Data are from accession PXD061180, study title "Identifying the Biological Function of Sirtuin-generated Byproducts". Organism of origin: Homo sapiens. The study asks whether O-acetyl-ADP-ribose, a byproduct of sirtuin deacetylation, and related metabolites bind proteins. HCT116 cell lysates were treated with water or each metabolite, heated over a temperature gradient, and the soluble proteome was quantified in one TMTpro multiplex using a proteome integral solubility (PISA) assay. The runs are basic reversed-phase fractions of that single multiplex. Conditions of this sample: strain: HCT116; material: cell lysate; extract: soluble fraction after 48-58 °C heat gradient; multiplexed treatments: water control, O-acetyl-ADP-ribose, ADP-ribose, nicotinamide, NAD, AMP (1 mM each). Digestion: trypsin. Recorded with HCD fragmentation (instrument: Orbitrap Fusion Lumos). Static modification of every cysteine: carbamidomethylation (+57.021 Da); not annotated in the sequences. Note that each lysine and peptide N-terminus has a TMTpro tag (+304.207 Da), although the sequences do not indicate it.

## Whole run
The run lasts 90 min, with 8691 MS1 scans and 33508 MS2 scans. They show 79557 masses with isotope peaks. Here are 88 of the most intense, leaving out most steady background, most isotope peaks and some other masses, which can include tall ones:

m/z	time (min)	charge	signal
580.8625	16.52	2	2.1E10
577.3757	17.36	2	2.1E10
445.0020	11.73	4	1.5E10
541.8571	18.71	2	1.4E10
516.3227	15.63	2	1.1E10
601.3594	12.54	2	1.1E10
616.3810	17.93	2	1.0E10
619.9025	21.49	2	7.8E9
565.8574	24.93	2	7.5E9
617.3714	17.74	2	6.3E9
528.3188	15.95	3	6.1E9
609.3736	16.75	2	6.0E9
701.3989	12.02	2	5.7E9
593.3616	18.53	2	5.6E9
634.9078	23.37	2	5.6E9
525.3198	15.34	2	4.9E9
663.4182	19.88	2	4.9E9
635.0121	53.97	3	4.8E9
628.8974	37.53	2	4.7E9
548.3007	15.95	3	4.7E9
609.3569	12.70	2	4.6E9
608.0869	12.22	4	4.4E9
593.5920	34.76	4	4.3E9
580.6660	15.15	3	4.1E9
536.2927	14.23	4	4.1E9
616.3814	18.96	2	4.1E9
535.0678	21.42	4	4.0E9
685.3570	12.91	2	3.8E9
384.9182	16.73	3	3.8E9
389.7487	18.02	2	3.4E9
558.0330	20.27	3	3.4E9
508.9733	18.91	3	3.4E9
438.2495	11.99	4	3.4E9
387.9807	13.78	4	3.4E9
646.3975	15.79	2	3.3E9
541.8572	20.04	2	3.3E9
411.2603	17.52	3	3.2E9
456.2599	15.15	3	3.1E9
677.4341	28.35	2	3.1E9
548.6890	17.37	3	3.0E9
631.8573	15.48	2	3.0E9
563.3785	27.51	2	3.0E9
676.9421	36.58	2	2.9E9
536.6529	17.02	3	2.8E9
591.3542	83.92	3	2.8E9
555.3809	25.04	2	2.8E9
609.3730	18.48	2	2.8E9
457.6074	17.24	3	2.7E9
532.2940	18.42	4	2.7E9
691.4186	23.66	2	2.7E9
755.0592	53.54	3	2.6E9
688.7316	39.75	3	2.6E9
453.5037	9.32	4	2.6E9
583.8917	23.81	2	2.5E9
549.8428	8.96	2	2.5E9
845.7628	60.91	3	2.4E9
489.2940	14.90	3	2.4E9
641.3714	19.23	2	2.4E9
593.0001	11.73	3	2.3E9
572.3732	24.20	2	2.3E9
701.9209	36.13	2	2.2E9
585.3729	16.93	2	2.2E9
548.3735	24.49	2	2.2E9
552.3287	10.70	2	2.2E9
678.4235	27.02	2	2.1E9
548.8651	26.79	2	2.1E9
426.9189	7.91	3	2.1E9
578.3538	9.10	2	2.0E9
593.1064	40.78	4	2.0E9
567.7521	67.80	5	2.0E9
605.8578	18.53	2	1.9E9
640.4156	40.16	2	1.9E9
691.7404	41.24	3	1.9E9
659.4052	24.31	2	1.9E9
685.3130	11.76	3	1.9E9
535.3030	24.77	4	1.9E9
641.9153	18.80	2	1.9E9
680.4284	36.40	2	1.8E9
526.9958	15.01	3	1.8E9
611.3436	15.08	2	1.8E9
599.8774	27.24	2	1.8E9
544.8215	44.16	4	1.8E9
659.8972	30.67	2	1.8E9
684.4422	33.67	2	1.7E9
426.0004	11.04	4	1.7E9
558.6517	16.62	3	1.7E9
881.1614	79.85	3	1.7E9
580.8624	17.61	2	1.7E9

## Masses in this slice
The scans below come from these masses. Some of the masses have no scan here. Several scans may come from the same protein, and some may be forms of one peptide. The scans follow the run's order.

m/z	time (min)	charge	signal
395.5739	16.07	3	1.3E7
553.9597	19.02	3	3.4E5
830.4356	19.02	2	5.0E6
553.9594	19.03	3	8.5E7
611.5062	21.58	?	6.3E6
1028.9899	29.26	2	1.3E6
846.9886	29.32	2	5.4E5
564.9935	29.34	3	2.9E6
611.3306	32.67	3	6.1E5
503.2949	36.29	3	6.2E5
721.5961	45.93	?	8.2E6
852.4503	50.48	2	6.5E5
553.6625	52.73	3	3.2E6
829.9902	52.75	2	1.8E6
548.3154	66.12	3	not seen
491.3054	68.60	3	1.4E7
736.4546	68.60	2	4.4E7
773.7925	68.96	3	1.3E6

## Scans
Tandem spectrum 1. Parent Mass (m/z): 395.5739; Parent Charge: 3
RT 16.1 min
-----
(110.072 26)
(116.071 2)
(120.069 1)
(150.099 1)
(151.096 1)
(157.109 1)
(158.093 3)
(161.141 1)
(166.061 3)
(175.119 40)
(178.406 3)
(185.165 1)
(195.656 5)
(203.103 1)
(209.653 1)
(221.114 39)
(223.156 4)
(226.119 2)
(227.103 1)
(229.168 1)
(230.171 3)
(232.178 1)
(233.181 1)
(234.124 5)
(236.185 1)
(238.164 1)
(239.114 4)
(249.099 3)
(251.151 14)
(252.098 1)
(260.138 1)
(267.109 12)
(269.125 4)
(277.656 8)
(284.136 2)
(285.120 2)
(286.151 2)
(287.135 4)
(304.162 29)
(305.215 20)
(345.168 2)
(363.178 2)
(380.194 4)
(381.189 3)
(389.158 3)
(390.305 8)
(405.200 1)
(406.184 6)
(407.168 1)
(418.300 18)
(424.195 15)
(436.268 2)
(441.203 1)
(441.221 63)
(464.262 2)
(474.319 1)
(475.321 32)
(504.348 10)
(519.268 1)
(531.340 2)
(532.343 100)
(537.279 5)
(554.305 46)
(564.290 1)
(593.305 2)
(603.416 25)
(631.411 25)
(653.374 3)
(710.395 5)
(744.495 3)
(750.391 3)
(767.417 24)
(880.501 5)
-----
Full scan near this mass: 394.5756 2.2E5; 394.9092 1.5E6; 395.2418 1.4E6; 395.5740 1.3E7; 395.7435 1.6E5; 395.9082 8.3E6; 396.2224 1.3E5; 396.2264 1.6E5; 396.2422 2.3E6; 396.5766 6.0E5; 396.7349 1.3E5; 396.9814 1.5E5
ID: LGGVLHER [99%]
Protein: Microtubule-actin cross-linking factor 1, isoforms 1/2/3/4/5 (MACF1, Q9UPN3)
What each peak is: 175.119 y1; 304.162 y2; 441.221 y3; 221.114 y3++; 554.305 y4; 277.656 y4++; 653.374 y5; 710.395 y6; 767.417 y7; 418.300 b1; 475.321 b2; 532.343 b3; 631.411 b4; 744.495 b5; 157.109 y1-H2O; 158.093 y1-NH3; 286.151 y2-H2O; 287.135 y2-NH3; 424.195 y3-NH3; 537.279 y4-NH3; 750.391 y7-NH3; 390.305 a1; 504.348 a3; 603.416 a4; 223.156 LH-CO internal; 239.114 HE-CO internal; 249.099 HE-H2O internal; 251.151 LH internal; 267.109 HE internal; 380.194 LHE internal; 110.072 immonium H; 305.215 intact tag

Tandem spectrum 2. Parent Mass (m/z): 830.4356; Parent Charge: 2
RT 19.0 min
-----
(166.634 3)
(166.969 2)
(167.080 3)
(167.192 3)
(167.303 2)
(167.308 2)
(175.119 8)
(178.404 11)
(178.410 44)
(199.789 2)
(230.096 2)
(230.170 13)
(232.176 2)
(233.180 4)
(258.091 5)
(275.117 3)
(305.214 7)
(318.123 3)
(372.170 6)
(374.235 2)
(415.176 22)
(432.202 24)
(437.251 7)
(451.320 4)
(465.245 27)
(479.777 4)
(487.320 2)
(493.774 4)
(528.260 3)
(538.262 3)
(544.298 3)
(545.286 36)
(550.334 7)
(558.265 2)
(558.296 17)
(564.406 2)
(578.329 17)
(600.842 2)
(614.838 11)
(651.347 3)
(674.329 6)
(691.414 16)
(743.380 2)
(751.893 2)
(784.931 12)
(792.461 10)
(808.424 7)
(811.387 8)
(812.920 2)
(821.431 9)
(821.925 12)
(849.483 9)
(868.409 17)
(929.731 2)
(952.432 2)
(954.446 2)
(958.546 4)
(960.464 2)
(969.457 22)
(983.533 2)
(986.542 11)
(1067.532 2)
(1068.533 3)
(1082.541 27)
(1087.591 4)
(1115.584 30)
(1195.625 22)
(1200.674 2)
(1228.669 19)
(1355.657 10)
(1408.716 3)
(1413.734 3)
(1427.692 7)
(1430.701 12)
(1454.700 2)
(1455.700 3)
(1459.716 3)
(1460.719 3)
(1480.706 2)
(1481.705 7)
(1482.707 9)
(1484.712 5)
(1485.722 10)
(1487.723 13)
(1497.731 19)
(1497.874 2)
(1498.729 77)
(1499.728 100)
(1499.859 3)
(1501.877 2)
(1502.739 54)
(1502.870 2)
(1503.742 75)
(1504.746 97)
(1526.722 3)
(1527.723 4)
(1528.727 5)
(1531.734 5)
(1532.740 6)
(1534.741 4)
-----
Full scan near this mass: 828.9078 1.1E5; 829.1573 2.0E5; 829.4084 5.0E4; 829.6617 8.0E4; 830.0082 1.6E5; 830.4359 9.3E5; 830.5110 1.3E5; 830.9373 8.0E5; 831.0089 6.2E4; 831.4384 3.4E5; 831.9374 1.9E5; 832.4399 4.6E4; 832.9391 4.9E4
ID: CILTGHELPCR [99%]
Protein: Surfeit locus protein 2 (SURF2, Q15527)
What each peak is: 175.119 y1; 432.202 y3; 545.286 y4; 674.329 y5; 811.387 y6; 868.409 y7; 969.457 y8; 1082.541 y9; 1195.625 y10; 465.245 b1; 578.329 b2; 691.414 b3; 792.461 b4; 849.483 b5; 986.542 b6; 493.774 b6++; 1115.584 b7; 558.296 b7++; 1228.669 b8; 614.838 b8++; 743.380 b10++; 318.123 y2-NH3; 415.176 y3-NH3; 528.260 y4-NH3; 952.432 y8-NH3; 437.251 a1; 550.334 a2; 958.546 a6; 1087.591 a7; 1200.674 a8; 821.431 precursor-H2O++; 821.925 precursor-NH3++; 305.214 intact tag

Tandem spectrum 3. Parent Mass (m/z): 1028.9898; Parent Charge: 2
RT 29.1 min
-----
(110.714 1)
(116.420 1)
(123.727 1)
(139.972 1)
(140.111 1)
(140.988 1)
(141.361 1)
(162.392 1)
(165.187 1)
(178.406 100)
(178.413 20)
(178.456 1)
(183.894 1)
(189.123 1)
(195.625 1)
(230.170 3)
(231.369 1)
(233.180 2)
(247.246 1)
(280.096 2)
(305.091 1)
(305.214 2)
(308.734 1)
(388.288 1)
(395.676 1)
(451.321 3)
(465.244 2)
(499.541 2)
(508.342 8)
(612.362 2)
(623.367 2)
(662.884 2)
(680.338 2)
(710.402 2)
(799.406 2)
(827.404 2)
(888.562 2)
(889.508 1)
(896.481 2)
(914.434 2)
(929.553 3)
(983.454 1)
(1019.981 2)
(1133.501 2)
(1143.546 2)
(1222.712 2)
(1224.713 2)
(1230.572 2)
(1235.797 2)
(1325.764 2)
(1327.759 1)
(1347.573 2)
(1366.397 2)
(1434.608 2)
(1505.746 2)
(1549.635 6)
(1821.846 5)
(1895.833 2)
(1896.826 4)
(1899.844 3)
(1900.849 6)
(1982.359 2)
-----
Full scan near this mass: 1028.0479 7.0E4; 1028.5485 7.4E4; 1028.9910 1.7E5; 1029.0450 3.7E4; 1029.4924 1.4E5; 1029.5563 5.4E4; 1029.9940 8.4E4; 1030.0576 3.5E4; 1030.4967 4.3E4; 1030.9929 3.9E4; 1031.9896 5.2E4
ID: CTNFSSCWSDGK [99%]
Protein: Microtubule-actin cross-linking factor 1, isoforms 1/2/3/4/5 (MACF1, Q9UPN3)
What each peak is: 451.321 y1; 508.342 y2; 623.367 y3; 710.402 y4; 896.481 y5; 1143.546 y7; 1230.572 y8; 465.244 b1; 680.338 b3; 827.404 b4; 914.434 b5; 1347.573 b8; 1434.608 b9; 1549.635 b10; 983.454 b6-H2O; 799.406 a4; 1019.981 precursor-H2O++; 305.214 intact tag

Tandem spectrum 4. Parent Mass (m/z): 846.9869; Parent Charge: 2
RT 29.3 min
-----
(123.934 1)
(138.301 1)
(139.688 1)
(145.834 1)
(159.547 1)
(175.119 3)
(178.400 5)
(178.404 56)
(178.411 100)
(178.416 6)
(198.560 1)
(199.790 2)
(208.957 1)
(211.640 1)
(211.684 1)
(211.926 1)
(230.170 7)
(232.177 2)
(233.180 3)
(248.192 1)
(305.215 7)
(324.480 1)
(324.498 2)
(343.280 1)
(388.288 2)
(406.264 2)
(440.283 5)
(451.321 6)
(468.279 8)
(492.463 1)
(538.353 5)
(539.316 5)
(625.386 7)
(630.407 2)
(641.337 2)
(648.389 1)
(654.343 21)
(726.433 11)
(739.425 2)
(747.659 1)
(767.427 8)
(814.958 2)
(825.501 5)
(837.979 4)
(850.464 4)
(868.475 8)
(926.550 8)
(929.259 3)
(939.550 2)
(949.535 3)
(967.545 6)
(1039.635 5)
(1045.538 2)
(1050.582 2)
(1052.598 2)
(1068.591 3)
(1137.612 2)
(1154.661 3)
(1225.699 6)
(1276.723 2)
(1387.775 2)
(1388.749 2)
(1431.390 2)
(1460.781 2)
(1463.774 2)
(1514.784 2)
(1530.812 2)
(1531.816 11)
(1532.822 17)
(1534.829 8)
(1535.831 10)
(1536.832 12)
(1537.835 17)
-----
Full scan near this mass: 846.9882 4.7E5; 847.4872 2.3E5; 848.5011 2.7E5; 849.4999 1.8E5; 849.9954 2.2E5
ID: YADITVTSSK [99%]
Protein: Microtubule-actin cross-linking factor 1, isoforms 1/2/3/4/5 (MACF1, Q9UPN3)
What each peak is: 451.321 y1; 538.353 y2; 625.386 y3; 726.433 y4; 825.501 y5; 926.550 y6; 1039.635 y7; 1154.661 y8; 1225.699 y9; 468.279 b1; 539.316 b2; 654.343 b3; 767.427 b4; 868.475 b5; 967.545 b6; 1068.591 b7; 850.464 b5-H2O; 949.535 b6-H2O; 1050.582 b7-H2O; 1137.612 b8-H2O; 440.283 a1; 939.550 a6; 837.979 precursor-H2O++; 305.215 intact tag

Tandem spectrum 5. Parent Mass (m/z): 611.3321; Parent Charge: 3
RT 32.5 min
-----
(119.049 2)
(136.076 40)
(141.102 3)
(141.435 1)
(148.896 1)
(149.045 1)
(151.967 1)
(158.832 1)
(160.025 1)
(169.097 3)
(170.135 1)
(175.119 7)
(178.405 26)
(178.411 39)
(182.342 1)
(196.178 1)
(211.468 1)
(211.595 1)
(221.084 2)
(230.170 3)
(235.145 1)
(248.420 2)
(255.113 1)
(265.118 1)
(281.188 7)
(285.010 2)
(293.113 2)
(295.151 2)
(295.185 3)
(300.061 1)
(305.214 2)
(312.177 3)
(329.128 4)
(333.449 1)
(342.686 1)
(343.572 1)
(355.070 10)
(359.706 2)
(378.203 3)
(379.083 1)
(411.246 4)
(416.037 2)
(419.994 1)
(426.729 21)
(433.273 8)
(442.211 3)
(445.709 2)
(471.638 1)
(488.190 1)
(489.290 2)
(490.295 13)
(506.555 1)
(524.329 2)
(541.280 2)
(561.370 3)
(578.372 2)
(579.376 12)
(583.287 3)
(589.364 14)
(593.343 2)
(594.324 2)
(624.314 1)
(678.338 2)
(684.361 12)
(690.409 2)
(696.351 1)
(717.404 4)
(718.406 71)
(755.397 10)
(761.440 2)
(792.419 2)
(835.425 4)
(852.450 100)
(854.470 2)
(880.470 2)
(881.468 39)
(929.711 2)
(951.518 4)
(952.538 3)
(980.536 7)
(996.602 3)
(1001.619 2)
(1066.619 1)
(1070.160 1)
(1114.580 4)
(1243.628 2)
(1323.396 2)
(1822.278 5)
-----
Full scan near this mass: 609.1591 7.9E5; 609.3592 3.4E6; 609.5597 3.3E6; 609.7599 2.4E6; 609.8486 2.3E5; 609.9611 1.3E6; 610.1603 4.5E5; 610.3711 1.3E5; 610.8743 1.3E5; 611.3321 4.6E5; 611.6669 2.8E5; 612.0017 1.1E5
ID: QGVEYVPACLVHR [99%]
Protein: Surfeit locus protein 2 (SURF2, Q15527)
What each peak is: 175.119 y1; 312.177 y2; 411.246 y3; 524.329 y4; 684.361 y5; 342.686 y5++; 755.397 y6; 378.203 y6++; 852.450 y7; 426.729 y7++; 951.518 y8; 1114.580 y9; 1243.628 y10; 433.273 b1; 490.295 b2; 589.364 b3; 718.406 b4; 881.468 b5; 980.536 b6; 295.151 y2-NH3; 835.425 y7-NH3; 561.370 a3; 690.409 a4; 952.538 a6; 141.102 PA-CO internal; 169.097 PA internal; 265.118 EY-CO internal; 293.113 EY internal; 329.128 PAC internal; 442.211 PACL internal; 541.280 PACLV internal; 678.338 PACLVH internal; 136.076 immonium Y; 305.214 intact tag

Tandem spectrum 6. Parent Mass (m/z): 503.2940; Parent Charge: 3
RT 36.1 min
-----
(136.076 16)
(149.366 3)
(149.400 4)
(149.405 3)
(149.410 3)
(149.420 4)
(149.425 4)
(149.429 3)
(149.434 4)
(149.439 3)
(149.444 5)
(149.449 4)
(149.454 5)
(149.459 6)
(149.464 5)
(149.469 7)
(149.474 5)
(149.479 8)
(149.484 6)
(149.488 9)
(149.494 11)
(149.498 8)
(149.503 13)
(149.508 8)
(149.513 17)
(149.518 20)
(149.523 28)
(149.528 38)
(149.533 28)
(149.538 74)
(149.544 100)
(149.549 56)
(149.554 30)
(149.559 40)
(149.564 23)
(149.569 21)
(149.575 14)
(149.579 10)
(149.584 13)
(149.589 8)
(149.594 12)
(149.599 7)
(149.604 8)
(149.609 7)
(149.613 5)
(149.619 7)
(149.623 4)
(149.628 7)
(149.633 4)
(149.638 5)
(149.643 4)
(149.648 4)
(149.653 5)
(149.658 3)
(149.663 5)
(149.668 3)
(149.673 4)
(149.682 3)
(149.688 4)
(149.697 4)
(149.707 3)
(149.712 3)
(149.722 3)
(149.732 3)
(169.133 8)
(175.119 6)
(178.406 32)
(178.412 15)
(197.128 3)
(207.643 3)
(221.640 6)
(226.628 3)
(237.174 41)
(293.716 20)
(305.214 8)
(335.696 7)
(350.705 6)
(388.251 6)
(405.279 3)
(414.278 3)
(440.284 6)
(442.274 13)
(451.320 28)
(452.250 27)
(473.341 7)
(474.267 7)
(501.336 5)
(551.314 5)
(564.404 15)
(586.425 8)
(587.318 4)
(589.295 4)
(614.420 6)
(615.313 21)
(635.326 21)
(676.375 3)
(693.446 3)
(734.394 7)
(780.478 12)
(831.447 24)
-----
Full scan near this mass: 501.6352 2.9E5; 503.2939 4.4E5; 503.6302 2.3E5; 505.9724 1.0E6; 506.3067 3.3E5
ID: M(+15.99)YISELK [90%]
Protein: Microtubule-actin cross-linking factor 1, isoforms 1/2/3/4/5 (MACF1, Q9UPN3)
What each peak is: 451.320 y1; 564.404 y2; 693.446 y3; 780.478 y4; 452.250 b1; 615.313 b2; 551.314 b2-CH4SO; 587.318 a2; 136.076 immonium Y; 305.214 intact tag

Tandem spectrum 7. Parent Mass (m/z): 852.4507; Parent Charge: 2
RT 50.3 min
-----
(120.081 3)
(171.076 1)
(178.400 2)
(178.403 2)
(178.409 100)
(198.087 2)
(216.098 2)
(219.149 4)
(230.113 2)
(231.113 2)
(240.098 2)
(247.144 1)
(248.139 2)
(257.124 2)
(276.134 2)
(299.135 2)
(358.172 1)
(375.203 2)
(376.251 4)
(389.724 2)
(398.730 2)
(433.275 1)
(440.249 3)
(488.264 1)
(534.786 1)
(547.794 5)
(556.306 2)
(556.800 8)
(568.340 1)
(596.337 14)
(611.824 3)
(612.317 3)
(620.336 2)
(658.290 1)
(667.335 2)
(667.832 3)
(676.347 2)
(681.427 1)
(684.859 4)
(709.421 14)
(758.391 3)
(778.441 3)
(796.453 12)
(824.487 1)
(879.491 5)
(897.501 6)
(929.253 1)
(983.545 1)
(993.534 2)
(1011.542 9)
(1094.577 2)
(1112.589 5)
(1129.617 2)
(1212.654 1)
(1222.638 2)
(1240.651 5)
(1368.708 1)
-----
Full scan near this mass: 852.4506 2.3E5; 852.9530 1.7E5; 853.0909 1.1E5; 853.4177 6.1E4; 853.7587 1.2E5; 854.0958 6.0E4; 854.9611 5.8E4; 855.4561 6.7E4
ID: AGYLSTNTQQFVA [99%]
Protein: Plexin-B2 (PLXNB2, O15031)
What each peak is: 376.251 b1; 433.275 b2; 596.337 b3; 709.421 b4; 796.453 b5; 897.501 b6; 1011.542 b7; 1112.589 b8; 1240.651 b9; 1368.708 b10; 778.441 b5-H2O; 879.491 b6-H2O; 993.534 b7-H2O; 1094.577 b8-H2O; 1222.638 b9-H2O; 568.340 a3; 681.427 a4; 983.545 a7; 1212.654 a9; 358.172 TQQ internal; 375.203 QFV internal; 120.081 immonium F

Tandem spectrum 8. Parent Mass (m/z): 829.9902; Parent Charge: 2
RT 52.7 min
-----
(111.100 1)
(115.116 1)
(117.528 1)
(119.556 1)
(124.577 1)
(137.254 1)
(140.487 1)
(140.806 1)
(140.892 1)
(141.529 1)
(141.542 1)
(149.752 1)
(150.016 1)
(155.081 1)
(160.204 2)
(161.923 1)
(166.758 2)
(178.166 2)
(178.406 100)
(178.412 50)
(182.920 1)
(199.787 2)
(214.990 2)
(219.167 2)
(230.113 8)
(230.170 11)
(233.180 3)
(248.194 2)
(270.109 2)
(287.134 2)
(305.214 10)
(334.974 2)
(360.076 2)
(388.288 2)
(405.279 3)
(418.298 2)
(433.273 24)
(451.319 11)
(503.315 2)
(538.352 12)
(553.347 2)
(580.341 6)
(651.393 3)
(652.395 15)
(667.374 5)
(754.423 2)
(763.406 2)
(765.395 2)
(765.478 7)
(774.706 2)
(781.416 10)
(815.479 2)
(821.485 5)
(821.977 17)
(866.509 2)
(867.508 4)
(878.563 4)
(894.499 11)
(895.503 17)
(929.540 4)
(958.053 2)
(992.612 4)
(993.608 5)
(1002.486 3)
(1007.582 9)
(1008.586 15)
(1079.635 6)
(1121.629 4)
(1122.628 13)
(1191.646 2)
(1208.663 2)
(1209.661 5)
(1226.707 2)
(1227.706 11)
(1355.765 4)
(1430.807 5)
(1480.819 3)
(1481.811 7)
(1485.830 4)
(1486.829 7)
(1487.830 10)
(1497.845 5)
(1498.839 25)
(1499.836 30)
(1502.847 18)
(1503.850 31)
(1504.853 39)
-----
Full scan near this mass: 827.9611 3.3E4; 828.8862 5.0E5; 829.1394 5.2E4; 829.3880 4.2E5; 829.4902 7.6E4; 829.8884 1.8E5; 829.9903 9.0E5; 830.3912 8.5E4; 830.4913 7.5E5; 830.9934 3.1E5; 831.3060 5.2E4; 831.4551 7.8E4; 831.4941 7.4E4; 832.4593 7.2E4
ID: QFSNLLNSK [99%]
Protein: Plexin-B2 (PLXNB2, O15031)
What each peak is: 451.319 y1; 538.352 y2; 652.395 y3; 765.478 y4; 878.563 y5; 992.612 y6; 1079.635 y7; 1226.707 y8; 433.273 b1; 580.341 b2; 667.374 b3; 781.416 b4; 894.499 b5; 1007.582 b6; 1121.629 b7; 1208.663 b8; 763.406 b4-H2O; 405.279 a1; 866.509 a5; 305.214 intact tag; 993.608 y6 isotope

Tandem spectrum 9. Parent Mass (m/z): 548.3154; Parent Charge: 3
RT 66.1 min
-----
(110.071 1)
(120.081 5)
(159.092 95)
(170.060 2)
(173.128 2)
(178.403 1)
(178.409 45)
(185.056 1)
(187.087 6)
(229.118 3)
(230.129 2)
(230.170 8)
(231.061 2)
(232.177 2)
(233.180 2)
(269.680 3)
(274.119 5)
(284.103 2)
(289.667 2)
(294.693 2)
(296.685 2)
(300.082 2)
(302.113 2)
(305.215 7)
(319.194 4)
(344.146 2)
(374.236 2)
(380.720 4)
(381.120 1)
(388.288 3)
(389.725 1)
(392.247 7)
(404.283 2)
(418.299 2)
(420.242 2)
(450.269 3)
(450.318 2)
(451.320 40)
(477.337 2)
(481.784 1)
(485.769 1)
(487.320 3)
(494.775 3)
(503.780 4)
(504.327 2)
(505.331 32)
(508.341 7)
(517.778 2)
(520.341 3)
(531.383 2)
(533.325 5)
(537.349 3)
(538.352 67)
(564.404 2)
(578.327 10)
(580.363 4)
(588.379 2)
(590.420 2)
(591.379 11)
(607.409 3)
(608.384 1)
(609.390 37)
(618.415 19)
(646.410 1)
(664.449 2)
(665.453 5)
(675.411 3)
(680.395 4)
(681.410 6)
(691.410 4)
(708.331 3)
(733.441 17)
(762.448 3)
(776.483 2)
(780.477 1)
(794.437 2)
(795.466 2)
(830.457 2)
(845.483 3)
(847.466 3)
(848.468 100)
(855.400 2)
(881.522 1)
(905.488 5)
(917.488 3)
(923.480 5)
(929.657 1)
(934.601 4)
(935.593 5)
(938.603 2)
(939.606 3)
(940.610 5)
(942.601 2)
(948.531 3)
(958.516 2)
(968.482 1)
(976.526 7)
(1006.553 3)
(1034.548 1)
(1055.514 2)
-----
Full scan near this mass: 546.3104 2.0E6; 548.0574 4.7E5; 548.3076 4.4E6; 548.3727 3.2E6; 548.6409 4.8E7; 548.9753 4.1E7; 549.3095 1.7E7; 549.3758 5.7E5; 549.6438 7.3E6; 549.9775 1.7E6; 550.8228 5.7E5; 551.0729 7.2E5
ID: SLLDDWASK [99%]
Protein: Microtubule-actin cross-linking factor 1, isoforms 1/2/3/4/5 (MACF1, Q9UPN3)
What each peak is: 451.320 y1; 538.352 y2; 269.680 y2++; 609.390 y3; 795.466 y4; 392.247 b1; 505.331 b2; 618.415 b3; 733.441 b4; 848.468 b5; 1034.548 b6; 520.341 y2-H2O; 591.379 y3-H2O; 296.685 y3-NH3++; 389.725 y4-NH3++; 487.320 b2-H2O; 830.457 b5-H2O; 477.337 a2; 590.420 a3; 1006.553 a6; 229.118 LD internal; 231.061 DD internal; 274.119 DW-CO internal; 302.113 DW internal; 344.146 LDD internal; 159.092 immonium W; 305.215 intact tag

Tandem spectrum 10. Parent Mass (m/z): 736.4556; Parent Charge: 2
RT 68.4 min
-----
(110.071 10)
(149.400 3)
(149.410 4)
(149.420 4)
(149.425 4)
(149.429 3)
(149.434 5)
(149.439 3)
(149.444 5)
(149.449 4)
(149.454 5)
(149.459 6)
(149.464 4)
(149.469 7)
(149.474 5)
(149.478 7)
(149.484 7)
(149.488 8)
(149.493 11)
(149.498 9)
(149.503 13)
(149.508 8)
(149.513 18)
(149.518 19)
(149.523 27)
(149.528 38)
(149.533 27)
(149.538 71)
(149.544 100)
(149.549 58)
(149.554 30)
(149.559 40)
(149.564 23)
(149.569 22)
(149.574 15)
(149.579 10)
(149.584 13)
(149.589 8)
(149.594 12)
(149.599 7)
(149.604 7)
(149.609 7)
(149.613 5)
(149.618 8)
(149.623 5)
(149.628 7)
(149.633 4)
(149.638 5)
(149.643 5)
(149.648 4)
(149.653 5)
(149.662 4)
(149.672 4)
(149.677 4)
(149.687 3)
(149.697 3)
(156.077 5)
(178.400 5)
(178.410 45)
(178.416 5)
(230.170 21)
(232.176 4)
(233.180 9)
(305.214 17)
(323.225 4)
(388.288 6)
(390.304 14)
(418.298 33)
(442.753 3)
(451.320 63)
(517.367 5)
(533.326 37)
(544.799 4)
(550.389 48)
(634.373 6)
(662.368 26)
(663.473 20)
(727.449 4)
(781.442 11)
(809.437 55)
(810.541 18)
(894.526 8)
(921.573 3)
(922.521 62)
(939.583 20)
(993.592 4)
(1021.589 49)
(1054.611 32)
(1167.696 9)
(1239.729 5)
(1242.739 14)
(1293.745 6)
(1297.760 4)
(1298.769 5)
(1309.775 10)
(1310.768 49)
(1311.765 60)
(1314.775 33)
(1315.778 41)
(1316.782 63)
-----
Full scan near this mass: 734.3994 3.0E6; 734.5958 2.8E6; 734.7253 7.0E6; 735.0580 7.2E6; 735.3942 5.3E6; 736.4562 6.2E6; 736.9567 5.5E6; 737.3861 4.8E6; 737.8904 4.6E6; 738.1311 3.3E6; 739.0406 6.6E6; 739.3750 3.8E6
ID: LDEFLVK [90%]; alternatively IDEFIVK [5%]
Protein: Microtubule-actin cross-linking factor 1, isoforms 1/2/3/4/5 (MACF1, Q9UPN3) (or a close relative)
What each peak is (first sequence): 451.320 y1; 550.389 y2; 663.473 y3; 810.541 y4; 939.583 y5; 1054.611 y6; 418.298 b1; 533.326 b2; 662.368 b3; 809.437 b4; 922.521 b5; 1021.589 b6; 921.573 y5-H2O; 390.304 a1; 634.373 a3; 781.442 a4; 894.526 a5; 993.592 a6; 727.449 precursor-H2O++; 305.214 intact tag

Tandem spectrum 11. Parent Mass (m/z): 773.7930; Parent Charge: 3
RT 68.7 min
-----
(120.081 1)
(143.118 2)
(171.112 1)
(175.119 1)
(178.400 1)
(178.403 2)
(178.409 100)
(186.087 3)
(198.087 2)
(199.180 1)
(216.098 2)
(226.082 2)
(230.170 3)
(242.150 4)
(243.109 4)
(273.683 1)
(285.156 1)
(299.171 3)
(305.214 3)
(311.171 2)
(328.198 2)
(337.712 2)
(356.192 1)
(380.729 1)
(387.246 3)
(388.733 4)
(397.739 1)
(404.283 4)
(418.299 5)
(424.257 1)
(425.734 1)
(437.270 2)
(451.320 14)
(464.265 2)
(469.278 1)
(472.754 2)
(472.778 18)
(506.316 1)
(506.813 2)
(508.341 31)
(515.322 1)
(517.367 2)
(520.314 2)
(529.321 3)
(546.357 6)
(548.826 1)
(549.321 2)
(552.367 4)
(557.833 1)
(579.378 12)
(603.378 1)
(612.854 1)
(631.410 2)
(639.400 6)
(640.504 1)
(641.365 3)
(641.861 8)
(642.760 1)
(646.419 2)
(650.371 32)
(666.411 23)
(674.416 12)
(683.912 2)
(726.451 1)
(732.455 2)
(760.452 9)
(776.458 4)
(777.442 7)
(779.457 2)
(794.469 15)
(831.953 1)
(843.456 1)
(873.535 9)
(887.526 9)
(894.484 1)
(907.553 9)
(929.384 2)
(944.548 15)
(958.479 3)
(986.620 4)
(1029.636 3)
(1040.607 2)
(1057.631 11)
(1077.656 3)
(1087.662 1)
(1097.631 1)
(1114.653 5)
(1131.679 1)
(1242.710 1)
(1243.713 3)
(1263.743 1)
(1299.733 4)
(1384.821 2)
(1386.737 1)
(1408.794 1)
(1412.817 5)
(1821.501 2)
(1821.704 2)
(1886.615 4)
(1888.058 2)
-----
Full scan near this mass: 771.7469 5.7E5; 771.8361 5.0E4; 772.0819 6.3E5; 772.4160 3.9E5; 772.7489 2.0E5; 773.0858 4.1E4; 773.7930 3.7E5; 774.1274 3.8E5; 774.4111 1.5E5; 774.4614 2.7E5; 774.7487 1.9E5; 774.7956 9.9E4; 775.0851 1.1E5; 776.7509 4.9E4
ID: LQQVNGLGQGLIQSAGK [99%]
Protein: Microtubule-actin cross-linking factor 1, isoforms 1/2/3/4/5 (MACF1, Q9UPN3)
What each peak is: 451.320 y1; 508.341 y2; 579.378 y3; 666.411 y4; 794.469 y5; 397.739 y5++; 907.553 y6; 1077.656 y8; 549.321 y14+++; 418.299 b1; 546.357 b2; 674.416 b3; 887.526 b5; 944.548 b6; 1057.631 b7; 1114.653 b8; 1242.710 b9; 1299.733 b10; 1412.817 b11; 776.458 y5-H2O; 777.442 y5-NH3; 388.733 y5-H2O++; 1040.607 b7-NH3; 1097.631 b8-NH3; 646.419 a3; 1029.636 a7; 1384.821 a11; 198.087 SAG-H2O internal; 216.098 SAG internal; 243.109 GQG internal; 285.156 NGL internal; 299.171 LGQ internal; 356.192 QQV internal; 305.214 intact tag

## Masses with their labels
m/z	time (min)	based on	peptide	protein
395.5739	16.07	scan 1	LGGVLHER	MACF1
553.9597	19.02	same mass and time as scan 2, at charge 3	CILTGHELPCR	SURF2
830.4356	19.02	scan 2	CILTGHELPCR	SURF2
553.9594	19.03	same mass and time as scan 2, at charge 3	CILTGHELPCR	SURF2
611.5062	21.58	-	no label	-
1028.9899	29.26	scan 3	CTNFSSCWSDGK	MACF1
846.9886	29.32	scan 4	YADITVTSSK	MACF1
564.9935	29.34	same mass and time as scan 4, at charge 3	YADITVTSSK	MACF1
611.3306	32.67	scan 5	QGVEYVPACLVHR	SURF2
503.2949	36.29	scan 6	M(+15.99)YISELK	MACF1
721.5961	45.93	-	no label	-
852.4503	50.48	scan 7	AGYLSTNTQQFVA	PLXNB2
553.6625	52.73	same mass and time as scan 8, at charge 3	QFSNLLNSK	PLXNB2
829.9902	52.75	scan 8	QFSNLLNSK	PLXNB2
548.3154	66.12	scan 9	SLLDDWASK	MACF1
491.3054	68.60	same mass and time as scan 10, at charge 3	LDEFLVK	MACF1 (or a close relative)
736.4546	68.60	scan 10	LDEFLVK	MACF1 (or a close relative)
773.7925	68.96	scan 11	LQQVNGLGQGLIQSAGK	MACF1

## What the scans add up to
- Scans 1, 3, 4, 6, 9, 10 and 11: 7 peptides of Microtubule-actin cross-linking factor 1, isoforms 1/2/3/4/5 (MACF1, Q9UPN3). These scans cover residues 216-227, 1048-1054, 4371-4379, 4449-4456, 5291-5307, 5543-5552 and 7178-7184 of its 7388 residues. 1 of the peptides could also come from a close relative.
- Scans 2 and 5: 2 peptides of Surfeit locus protein 2 (SURF2, Q15527). These scans cover residues 29-39 and 119-131 of its 256 residues.
- Scans 7 and 8: 2 peptides of Plexin-B2 (PLXNB2, O15031). These scans cover residues 208-220 and 1318-1326 of its 1838 residues.